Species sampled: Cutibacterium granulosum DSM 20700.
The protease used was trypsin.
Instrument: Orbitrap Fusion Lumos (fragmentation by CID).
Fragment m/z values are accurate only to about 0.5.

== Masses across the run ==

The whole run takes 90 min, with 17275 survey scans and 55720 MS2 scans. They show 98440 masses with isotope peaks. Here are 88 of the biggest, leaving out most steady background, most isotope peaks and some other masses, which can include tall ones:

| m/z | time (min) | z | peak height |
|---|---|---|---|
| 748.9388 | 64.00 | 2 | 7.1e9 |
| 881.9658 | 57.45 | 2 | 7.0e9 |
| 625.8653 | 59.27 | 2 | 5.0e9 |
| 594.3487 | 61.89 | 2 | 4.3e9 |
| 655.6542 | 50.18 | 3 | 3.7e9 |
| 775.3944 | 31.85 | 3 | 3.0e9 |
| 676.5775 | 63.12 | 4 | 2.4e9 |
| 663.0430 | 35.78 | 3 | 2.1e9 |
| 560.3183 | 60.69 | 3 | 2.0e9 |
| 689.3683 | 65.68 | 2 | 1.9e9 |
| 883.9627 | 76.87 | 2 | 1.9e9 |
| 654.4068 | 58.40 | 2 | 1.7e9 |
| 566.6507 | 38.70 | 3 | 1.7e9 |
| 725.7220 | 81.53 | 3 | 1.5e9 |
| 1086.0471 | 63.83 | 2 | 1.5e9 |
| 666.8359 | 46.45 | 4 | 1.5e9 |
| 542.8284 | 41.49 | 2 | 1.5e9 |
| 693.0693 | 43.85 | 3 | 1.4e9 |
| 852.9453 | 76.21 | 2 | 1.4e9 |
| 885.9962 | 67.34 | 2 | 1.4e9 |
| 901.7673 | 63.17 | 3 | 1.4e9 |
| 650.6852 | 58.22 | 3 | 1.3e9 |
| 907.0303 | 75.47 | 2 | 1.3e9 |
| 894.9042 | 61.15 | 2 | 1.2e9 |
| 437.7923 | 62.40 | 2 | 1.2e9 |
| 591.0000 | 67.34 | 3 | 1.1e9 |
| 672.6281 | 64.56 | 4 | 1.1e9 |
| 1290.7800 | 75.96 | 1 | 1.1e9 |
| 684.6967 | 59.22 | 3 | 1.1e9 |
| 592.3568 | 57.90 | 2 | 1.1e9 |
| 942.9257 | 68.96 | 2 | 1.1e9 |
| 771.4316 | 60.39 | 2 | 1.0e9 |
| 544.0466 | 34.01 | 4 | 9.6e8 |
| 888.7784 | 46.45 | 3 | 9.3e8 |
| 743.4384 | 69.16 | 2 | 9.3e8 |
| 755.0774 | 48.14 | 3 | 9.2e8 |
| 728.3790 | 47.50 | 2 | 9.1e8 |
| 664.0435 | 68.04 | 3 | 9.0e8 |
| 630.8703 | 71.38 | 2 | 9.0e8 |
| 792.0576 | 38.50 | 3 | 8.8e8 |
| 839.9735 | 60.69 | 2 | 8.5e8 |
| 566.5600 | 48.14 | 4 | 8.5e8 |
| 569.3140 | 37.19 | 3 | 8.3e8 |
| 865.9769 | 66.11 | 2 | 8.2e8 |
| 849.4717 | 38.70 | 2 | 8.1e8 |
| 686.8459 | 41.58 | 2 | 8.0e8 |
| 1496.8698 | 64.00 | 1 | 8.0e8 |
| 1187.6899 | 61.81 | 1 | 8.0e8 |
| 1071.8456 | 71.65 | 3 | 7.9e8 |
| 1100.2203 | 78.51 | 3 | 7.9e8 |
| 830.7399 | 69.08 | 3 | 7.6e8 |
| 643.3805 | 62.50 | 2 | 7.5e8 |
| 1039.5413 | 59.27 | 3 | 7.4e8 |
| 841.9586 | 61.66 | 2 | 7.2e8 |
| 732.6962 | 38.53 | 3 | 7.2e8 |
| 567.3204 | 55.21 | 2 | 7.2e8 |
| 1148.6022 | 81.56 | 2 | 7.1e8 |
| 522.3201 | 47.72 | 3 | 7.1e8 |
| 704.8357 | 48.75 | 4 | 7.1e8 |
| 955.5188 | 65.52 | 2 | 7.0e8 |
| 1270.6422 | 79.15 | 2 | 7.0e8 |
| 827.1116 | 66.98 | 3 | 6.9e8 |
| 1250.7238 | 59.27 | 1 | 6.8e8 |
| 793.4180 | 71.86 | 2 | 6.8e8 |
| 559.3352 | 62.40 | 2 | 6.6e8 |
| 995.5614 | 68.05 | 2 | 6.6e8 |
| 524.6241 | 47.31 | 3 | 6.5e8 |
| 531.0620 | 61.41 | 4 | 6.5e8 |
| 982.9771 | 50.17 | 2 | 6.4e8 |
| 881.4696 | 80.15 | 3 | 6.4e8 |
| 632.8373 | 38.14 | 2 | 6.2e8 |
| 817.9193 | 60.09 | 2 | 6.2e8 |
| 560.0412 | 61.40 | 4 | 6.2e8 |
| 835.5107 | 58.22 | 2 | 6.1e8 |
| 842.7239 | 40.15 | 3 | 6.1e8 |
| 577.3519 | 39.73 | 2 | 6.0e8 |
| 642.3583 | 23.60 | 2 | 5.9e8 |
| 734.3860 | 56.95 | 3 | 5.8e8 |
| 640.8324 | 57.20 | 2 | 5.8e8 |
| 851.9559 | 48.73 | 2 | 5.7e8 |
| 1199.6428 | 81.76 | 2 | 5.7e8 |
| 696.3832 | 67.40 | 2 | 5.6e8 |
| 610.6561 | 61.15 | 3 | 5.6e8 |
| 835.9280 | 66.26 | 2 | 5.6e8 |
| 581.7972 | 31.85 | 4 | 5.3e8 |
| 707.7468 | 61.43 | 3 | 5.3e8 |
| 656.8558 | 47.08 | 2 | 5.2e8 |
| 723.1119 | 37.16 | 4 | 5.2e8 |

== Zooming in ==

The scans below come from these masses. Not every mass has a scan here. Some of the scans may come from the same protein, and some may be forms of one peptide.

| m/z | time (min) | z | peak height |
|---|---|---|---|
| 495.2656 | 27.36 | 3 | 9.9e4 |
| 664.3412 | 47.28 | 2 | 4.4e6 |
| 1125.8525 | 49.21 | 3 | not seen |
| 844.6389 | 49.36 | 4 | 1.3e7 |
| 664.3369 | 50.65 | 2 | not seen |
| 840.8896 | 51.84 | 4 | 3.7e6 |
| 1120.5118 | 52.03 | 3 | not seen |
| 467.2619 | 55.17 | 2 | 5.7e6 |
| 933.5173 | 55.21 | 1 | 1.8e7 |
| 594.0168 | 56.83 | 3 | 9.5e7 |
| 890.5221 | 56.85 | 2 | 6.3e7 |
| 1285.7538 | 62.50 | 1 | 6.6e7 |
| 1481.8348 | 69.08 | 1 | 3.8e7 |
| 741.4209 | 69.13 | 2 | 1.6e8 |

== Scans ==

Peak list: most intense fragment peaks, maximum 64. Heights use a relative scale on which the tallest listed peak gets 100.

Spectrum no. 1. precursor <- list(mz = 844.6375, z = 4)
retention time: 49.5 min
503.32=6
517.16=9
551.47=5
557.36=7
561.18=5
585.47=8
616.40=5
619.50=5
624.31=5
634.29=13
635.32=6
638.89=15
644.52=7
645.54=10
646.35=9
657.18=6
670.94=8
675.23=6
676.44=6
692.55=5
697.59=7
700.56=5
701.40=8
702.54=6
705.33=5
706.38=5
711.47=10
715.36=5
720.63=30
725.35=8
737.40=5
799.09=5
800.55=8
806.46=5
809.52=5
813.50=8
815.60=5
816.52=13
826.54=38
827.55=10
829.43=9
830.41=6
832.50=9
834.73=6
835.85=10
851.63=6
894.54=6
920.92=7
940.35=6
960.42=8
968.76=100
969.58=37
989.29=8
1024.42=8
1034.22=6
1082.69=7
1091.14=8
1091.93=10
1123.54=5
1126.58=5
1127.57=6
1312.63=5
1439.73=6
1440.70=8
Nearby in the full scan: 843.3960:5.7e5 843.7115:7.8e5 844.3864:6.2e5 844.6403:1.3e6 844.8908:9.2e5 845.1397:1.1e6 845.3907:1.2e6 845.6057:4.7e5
Matched peaks:
* 624.31 = y5
* 725.35 = y6 +T
* 638.89 = y11²⁺
* 806.46 = y14²⁺ +PHT
* 968.76 = y18²⁺
* 1034.22 = y19²⁺ +M
* 1091.14 = y20²⁺ +N
* 1126.58 = y21²⁺ +A
* 701.40 = b6
* 1024.42 = b8 +YC(+57.02)
* 1123.54 = b9 +V
* 1439.73 = b12 +ANM
* 720.63 = b12²⁺
Peptide: VHDSVYYC(+57.02)VANMPGAVPHTSTYSLTNSTM(+15.99)R via the M+1 peak (high, 85%)
Protein: Alanine dehydrogenase (H641_02918, U1F0M3)

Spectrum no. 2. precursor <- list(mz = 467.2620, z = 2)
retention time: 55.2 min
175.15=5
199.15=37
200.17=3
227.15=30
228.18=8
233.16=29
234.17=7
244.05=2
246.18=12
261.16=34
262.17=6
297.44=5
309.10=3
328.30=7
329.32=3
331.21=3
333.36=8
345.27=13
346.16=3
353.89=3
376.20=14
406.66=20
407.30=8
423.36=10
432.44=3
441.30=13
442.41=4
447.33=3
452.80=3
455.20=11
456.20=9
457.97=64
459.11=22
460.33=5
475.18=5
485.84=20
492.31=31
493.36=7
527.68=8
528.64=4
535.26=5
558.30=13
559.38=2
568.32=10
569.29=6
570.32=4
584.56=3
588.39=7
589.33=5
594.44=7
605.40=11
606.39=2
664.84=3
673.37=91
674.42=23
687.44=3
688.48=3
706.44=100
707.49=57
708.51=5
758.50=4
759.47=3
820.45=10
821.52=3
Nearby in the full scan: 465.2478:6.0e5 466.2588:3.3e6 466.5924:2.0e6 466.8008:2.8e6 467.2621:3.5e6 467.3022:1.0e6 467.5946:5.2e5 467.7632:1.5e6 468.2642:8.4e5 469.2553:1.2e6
Matched peaks:
* 175.15 = y1 +R
* 246.18 = y2 +A
* 345.27 = y3 +V
* 558.30 = y5 +VN
* 673.37 = y6 +D
* 820.45 = y7 +F
* 261.16 = b2 +IF
* 376.20 = b3 +D
* 475.18 = b4 +V
* 589.33 = b5 +N
* 441.30 = y4-H2O
* 233.16 = a2
* 457.97 = parent-H2O²⁺
* 442.41 = y4-H2O M+1
* 559.38 = y5 M+1
* 674.42 = y6 M+1
* 821.52 = y7 M+1
Peptide: IFDVNVAR (very high, 99%)
Protein: Alanine dehydrogenase (H641_02918, U1F0M3)

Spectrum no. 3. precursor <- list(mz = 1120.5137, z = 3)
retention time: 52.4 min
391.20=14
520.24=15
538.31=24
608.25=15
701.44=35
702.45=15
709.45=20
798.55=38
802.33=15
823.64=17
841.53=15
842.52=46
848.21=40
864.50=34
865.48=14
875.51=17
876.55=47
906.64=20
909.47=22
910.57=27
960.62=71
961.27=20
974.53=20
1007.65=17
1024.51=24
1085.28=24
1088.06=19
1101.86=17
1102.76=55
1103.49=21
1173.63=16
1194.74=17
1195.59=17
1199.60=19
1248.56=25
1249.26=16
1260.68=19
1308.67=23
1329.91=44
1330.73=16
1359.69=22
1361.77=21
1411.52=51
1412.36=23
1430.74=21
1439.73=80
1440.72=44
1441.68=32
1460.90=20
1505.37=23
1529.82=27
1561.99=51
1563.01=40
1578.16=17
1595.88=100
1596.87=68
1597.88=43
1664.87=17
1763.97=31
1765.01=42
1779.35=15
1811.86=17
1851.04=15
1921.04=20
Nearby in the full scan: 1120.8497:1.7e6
Matched peaks:
* 608.25 = y5
* 709.45 = y6 +T
* 909.47 = y8 +SL
* 1173.63 = y10 +TY
* 1260.68 = y11 +S
* 1361.77 = y12 +T
* 1595.88 = y14 +PH
* 848.21 = y15²⁺ +V
* 960.62 = y18²⁺ +PGA
* 1248.56 = y23²⁺
* 1329.91 = y24²⁺ +Y
* 1411.52 = y25²⁺ +Y
* 974.53 = y26³⁺ +V
* 538.31 = b5
* 701.44 = b6 +Y
* 864.50 = b7 +Y
* 1024.51 = b8 +C(+57.02)
* 1194.74 = b10 +VA
* 1765.01 = b16
* 1085.28 = b20-H2O²⁺
* 702.45 = b6 M+1
* 865.48 = b7 M+1
* 1596.87 = y14 M+1
Peptide: VHDSVYYC(+57.02)VAN(+0.98)MPGAVPHTSTYSLTNSTMR (moderate, 65%) / VHDSVYYC(+57.02)VANMPGAVPHTSTYSLTNSTMR via the M+1 peak (very low, 25%)
The extra dalton could be deamidation or an isotope peak.
Protein: Alanine dehydrogenase (H641_02918, U1F0M3)

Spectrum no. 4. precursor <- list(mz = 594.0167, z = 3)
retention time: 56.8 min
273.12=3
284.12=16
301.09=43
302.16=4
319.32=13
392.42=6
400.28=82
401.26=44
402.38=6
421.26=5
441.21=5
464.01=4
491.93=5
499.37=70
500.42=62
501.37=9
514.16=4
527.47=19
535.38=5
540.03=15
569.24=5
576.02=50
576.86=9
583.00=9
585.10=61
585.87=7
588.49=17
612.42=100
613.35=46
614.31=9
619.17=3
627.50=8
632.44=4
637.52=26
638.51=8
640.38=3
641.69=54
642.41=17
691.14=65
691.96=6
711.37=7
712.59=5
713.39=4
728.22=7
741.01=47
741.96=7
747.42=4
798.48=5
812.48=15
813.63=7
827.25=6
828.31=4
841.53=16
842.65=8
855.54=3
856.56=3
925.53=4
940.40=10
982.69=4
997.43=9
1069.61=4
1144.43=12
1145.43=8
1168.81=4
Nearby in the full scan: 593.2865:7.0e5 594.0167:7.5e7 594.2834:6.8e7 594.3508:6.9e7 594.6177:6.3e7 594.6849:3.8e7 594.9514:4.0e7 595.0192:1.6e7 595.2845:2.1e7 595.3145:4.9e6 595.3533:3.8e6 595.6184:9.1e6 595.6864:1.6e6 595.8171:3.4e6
Matched peaks:
* 400.28 = y4
* 499.37 = y5 +V
* 612.42 = y6 +L
* 711.37 = y7 +V
* 798.48 = y8 +S
* 855.54 = y9 +G
* 301.09 = b6²⁺
* 812.48 = b8 +LV
* 925.53 = b9 +I
* 982.69 = b10 +G
* 491.93 = b10²⁺
* 1069.61 = b11 +S
* 535.38 = b11²⁺
* 1168.81 = b12 +V
* 585.10 = b12²⁺
* 641.69 = b13²⁺ +L
* 691.14 = b14²⁺ +V
* 576.02 = b12-H2O²⁺
* 588.49 = parent-H2O³⁺
* 613.35 = y6 M+1
* 813.63 = b8 M+1
Peptide: AVKDADLVIGSVLVPGAR (very high, 99%)
Protein: Alanine dehydrogenase (H641_02918, U1F0M3)

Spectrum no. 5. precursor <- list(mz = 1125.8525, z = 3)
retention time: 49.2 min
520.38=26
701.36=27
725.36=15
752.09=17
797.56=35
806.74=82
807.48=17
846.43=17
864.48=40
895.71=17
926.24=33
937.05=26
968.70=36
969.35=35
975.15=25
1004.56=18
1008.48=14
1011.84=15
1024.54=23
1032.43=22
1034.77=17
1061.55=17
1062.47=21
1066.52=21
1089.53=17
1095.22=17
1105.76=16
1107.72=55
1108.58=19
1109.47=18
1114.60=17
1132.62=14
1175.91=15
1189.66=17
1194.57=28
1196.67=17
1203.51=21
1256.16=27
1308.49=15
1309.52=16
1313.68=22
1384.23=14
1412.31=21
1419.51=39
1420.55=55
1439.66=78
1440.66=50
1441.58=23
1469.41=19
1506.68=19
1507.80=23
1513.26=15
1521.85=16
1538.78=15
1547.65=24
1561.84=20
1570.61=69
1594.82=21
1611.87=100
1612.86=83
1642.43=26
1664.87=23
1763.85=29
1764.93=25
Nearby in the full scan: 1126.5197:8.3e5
Matched peaks:
* 725.36 = y6
* 1189.66 = y10
* 1611.87 = y14
* 806.74 = y14²⁺
* 968.70 = y18²⁺
* 1256.16 = y23²⁺
* 1419.51 = y25²⁺ +YY
* 701.36 = b6
* 864.48 = b7 +Y
* 1024.54 = b8 +C(+57.02)
* 1194.57 = b10 +VA
* 1308.49 = b11 +N
* 1439.66 = b12 +M
* 797.56 = b14²⁺ +PG
* 1664.87 = b15 +A
* 1763.85 = b16 +V
* 520.38 = b5-H2O
* 846.43 = b7-H2O or b23³⁺
* 1440.66 = b12 M+1
* 1612.86 = y14 M+1
* 1764.93 = b16 M+1
Peptide: VHDSVYYC(+57.02)VANMPGAVPHTSTYSLTNSTM(+15.99)R via the M+1 peak (high, 85%)
Protein: Alanine dehydrogenase (H641_02918, U1F0M3)

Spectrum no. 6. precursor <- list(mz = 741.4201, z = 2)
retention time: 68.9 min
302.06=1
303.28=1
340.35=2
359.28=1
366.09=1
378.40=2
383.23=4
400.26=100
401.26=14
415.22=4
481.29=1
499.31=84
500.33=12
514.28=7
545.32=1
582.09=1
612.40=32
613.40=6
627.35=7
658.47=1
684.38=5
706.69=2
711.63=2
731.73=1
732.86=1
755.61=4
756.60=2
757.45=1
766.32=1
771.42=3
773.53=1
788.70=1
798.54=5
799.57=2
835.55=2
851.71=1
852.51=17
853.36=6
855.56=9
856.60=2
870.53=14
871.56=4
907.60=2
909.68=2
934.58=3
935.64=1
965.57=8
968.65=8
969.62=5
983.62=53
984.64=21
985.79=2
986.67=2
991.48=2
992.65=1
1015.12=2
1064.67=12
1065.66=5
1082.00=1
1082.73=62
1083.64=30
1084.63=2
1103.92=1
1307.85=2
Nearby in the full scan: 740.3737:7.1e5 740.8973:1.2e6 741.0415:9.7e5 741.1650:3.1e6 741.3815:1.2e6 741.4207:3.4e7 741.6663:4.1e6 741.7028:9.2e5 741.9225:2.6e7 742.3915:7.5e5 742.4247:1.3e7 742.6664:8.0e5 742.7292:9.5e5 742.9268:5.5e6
Relative to scan 4, the neutral mass is about 298.20 Da lighter. Shared peaks include scan 4's y4, y5, y6, y7, y8 and y9. Moved by the same mass: that scan's b8 to 514.28 (b5 here), b9 to 627.35 (b6 here), b10 to 684.38 (b7 here), b11 to 771.42 (b8 here), b12 to 870.53 (b9 here).
Matched peaks:
* 400.26 = y4
* 499.31 = y5 +V
* 612.40 = y6 +L
* 711.63 = y7 +V
* 798.54 = y8 +S
* 855.56 = y9 +G
* 968.65 = y10 +I
* 415.22 = b4
* 514.28 = b5 +V
* 627.35 = b6 +I
* 684.38 = b7 +G
* 771.42 = b8 +S
* 870.53 = b9 +V
* 983.62 = b10 +L
* 1082.73 = b11 +V
* 383.23 = y4-NH3
* 852.51 = b9-H2O
* 965.57 = b10-H2O
* 1064.67 = b11-H2O
* 401.26 = y4 M+1
* 500.33 = y5 M+1
* 613.40 = y6 M+1
* 799.57 = y8 M+1
* 853.36 = b9-H2O M+1
* 856.60 = y9 M+1
* 871.56 = b9 M+1
* 969.62 = y10 M+1
* 984.64 = b10 M+1
* 1083.64 = b11 M+1
Peptide: DADLVIGSVLVPGAR (very high, 99%)
Protein: Alanine dehydrogenase (H641_02918, U1F0M3)

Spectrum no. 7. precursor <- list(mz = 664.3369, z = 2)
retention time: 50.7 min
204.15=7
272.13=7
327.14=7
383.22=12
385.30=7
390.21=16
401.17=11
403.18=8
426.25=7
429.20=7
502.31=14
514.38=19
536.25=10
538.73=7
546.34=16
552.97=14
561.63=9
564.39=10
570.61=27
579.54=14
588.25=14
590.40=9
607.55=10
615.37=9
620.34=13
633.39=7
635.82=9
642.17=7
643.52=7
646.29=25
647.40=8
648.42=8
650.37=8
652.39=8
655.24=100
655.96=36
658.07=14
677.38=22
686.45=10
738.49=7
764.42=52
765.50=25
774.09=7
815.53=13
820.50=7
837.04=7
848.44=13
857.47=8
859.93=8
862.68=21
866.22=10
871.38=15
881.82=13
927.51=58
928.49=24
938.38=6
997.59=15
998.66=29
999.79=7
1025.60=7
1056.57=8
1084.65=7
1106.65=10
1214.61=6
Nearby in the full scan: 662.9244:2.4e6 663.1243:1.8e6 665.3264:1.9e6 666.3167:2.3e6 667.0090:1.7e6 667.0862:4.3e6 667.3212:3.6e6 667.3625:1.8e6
Matched peaks:
* 204.15 = y2 +GK
* 390.21 = y4 +SV
* 590.40 = y6 +SL
* 677.38 = y7 +S
* 764.42 = y8 +S
* 927.51 = y9 +Y
* 1056.57 = y10 +E
* 579.54 = y11²⁺ +T
* 1214.61 = y12 +G
* 272.13 = b3 +IGT
* 401.17 = b4 +E
* 564.39 = b5 +Y
* 738.49 = b7 +SS
* 938.38 = b9 +SL
* 1025.60 = b10 +S
* 383.22 = b4-H2O
* 546.34 = b5-H2O
* 633.39 = b6-H2O
* 1106.65 = b11-H2O
* 536.25 = a5
* 655.24 = parent-H2O²⁺
* 765.50 = y8 M+1
* 928.49 = y9 M+1
Peptide: IGTEYSSSLSVGK (high, 90%)
Protein: Alanine dehydrogenase (H641_02918, U1F0M3)

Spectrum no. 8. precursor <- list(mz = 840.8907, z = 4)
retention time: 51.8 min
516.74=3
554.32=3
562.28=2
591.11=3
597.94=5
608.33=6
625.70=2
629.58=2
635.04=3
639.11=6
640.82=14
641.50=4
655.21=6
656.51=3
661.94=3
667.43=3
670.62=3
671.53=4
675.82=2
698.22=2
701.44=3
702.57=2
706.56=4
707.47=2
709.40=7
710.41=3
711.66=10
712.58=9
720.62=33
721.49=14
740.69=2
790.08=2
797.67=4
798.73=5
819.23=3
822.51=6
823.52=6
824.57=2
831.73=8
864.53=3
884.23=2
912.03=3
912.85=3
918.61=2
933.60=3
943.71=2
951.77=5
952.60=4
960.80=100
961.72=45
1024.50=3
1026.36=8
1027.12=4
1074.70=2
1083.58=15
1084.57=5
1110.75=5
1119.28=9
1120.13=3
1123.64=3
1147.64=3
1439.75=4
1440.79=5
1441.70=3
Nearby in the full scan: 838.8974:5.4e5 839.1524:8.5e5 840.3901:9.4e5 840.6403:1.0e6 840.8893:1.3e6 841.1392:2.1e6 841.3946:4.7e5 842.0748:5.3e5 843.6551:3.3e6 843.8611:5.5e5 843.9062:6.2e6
Matched peaks:
* 608.33 = y5
* 709.40 = y6 +T
* 822.51 = y7 +L
* 912.03 = y17²⁺
* 960.80 = y18²⁺ +P
* 640.82 = y18³⁺
* 1083.58 = y20²⁺ +N(+0.98)M
* 1119.28 = y21²⁺ +A
* 701.44 = b6
* 864.53 = b7 +Y
* 1024.50 = b8 +C(+57.02)
* 1123.64 = b9 +V
* 1440.79 = b12 +AN(+0.98)M
* 720.62 = b12²⁺
* 710.41 = y6 M+1
* 1441.70 = b12 M+1
Peptide: VHDSVYYC(+57.02)VAN(+0.98)MPGAVPHTSTYSLTNSTMR via the M+1 peak (low, 50%) / VHDSVYYC(+57.02)VANMPGAVPHTSTYSLTNSTMR via the M+2 peak (very low, 35%) / VHDSVYYC(+57.02)VANMPGAVPHTSTYSLTN(+0.98)STMR via the M+1 peak (very low, 5%)
The extra dalton could be deamidation or an isotope peak.
Protein: Alanine dehydrogenase (H641_02918, U1F0M3)

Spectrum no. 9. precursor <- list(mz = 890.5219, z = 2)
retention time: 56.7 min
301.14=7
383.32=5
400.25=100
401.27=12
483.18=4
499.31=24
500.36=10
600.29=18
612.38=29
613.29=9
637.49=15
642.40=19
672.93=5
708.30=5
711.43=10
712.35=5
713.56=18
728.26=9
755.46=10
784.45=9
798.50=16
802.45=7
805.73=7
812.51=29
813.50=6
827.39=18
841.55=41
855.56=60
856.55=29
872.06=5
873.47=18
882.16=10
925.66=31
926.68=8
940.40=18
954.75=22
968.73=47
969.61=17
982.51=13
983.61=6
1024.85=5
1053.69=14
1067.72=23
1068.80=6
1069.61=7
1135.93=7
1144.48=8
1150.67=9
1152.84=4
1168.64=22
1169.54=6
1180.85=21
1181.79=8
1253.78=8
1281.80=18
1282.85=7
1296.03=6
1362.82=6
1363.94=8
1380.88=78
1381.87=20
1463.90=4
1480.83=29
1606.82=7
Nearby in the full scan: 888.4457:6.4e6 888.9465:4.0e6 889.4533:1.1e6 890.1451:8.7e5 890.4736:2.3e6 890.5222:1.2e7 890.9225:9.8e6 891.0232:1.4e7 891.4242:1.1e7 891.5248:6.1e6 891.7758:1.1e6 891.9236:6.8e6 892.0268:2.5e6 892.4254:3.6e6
Same neutral mass as scan 4, at another charge and at about the same time. Recurring here: scan 4's b11, b12, y4, y5, y6, y7, y8 and y9.
Matched peaks:
* 400.25 = y4
* 499.31 = y5 +V
* 612.38 = y6 +L
* 711.43 = y7 +V
* 798.50 = y8 +S
* 855.56 = y9 +G
* 968.73 = y10 +I
* 1067.72 = y11 +V
* 1180.85 = y12 +L
* 805.73 = y16²⁺
* 600.29 = b6
* 713.56 = b7 +L
* 812.51 = b8 +V
* 925.66 = b9 +I
* 982.51 = b10 +G
* 1069.61 = b11 +S
* 1168.64 = b12 +V
* 1281.80 = b13 +L
* 1380.88 = b14 +V
* 383.32 = y4-NH3
* 1463.90 = y15-H2O
* 1150.67 = b12-H2O
* 1362.82 = b14-H2O
* 784.45 = a8
* 1253.78 = a13
* 401.27 = y4 M+1
* 500.36 = y5 M+1
* 613.29 = y6 M+1
* 712.35 = y7 M+1
* 813.50 = b8 M+1
* 856.55 = y9 M+1
* 926.68 = b9 M+1
* 969.61 = y10 M+1
* 983.61 = b10 M+1
* 1068.80 = y11 M+1
* 1169.54 = b12 M+1
* 1181.79 = y12 M+1
* 1282.85 = b13 M+1
* 1381.87 = b14 M+1
Peptide: AVKDADLVIGSVLVPGAR (very high, 99%)
Protein: Alanine dehydrogenase (H641_02918, U1F0M3)

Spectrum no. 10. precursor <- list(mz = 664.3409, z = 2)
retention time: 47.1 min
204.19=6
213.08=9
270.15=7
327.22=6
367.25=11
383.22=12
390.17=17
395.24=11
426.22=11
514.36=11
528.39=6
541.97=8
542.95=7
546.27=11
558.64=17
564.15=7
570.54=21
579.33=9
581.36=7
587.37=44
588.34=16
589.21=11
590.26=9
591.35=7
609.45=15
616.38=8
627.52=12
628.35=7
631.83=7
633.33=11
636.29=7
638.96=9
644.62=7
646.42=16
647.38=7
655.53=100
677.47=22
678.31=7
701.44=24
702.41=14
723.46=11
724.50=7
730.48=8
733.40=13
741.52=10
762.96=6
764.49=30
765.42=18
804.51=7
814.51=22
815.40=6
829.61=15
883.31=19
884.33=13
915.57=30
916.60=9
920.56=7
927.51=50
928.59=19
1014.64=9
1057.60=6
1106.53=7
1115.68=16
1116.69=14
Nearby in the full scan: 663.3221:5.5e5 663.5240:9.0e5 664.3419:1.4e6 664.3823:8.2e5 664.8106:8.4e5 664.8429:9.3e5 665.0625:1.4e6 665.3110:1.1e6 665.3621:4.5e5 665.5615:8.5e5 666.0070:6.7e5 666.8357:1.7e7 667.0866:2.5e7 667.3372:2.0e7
The same precursor as scan 7, but 4 min earlier. Recurring here: that scan's b5, y2, y4, y7, y8, y9 and y11²⁺.
Matched peaks:
* 204.19 = y2 +GK
* 390.17 = y4 +SV
* 677.47 = y7 +SSL
* 764.49 = y8 +S
* 927.51 = y9 +Y
* 579.33 = y11²⁺ +TE
* 564.15 = b5
* 383.22 = b4-H2O
* 546.27 = b5-H2O
* 633.33 = b6-H2O
* 920.56 = b9-H2O
* 1106.53 = b11-H2O
* 655.53 = parent-H2O²⁺
* 678.31 = y7 M+1
* 765.42 = y8 M+1
* 928.59 = y9 M+1
Peptide: IGTEYSSSLSVGK (very high, 99%)
Protein: Alanine dehydrogenase (H641_02918, U1F0M3)

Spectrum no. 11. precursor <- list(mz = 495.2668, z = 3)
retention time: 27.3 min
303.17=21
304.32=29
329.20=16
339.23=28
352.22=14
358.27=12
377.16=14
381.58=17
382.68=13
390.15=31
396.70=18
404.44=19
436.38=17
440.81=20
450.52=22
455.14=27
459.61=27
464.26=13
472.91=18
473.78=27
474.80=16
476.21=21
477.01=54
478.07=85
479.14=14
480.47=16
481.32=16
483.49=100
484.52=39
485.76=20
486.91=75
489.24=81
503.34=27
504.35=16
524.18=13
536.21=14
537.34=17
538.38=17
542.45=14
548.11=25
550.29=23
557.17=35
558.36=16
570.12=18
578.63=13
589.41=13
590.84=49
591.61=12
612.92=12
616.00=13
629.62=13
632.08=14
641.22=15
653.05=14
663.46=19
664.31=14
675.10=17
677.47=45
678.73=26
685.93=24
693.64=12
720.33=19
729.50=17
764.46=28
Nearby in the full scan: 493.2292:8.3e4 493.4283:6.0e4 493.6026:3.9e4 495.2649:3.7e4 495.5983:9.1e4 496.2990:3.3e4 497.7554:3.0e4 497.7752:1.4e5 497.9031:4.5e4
Relative to scan 10, this peptide measures about 156.11 Da heavier. Shared peaks include scan 10's y4, y7 and y8. Moved by the same mass: scan 10's b5 to 720.33 (b6 here).
Matched peaks:
* 303.17 = y3 +VGK
* 390.15 = y4 +S
* 503.34 = y5 +L
* 677.47 = y7 +SS
* 339.23 = y7²⁺
* 764.46 = y8 +S
* 464.26 = y9²⁺ +Y
* 557.17 = b5
* 720.33 = b6 +Y
* 404.44 = b7²⁺ +S
* 489.24 = parent-H2O³⁺
* 558.36 = b5 M+1
Peptide: RIGTEYSSSLSVGK (very high, 99%)
Protein: Alanine dehydrogenase (H641_02918, U1F0M3)

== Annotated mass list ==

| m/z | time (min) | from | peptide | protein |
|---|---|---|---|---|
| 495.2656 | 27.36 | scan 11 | RIGTEYSSSLSVGK | Alanine dehydrogenase (U1F0M3) |
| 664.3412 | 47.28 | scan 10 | IGTEYSSSLSVGK | Alanine dehydrogenase (U1F0M3) |
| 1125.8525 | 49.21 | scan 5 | VHDSVYYC(+57.02)VANMPGAVPHTSTYSLTNSTM(+15.99)R via the M+1 peak | Alanine dehydrogenase (U1F0M3) |
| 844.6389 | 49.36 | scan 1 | VHDSVYYC(+57.02)VANMPGAVPHTSTYSLTNSTM(+15.99)R via the M+1 peak | Alanine dehydrogenase (U1F0M3) |
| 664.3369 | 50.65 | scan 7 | IGTEYSSSLSVGK | Alanine dehydrogenase (U1F0M3) |
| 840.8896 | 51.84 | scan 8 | VHDSVYYC(+57.02)VAN(+0.98)MPGAVPHTSTYSLTNSTMR via the M+1 peak (uncertain) | Alanine dehydrogenase (U1F0M3) |
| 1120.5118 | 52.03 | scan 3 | VHDSVYYC(+57.02)VAN(+0.98)MPGAVPHTSTYSLTNSTMR (uncertain) | Alanine dehydrogenase (U1F0M3) |
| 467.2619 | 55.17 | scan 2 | IFDVNVAR | Alanine dehydrogenase (U1F0M3) |
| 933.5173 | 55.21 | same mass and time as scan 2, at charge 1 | IFDVNVAR | Alanine dehydrogenase (U1F0M3) |
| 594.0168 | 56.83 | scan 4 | AVKDADLVIGSVLVPGAR | Alanine dehydrogenase (U1F0M3) |
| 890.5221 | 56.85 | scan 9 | AVKDADLVIGSVLVPGAR | Alanine dehydrogenase (U1F0M3) |
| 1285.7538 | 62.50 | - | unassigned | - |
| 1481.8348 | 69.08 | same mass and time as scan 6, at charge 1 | DADLVIGSVLVPGAR | Alanine dehydrogenase (U1F0M3) |
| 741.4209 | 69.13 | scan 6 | DADLVIGSVLVPGAR | Alanine dehydrogenase (U1F0M3) |

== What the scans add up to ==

- Scans 1, 2, 3, 4, 5, 6, 7, 8, 9, 10 and 11: 6 peptides of Alanine dehydrogenase (H641_02918, U1F0M3). These scans cover residues 196-203, 214-245 and 290-319 of its 371 residues.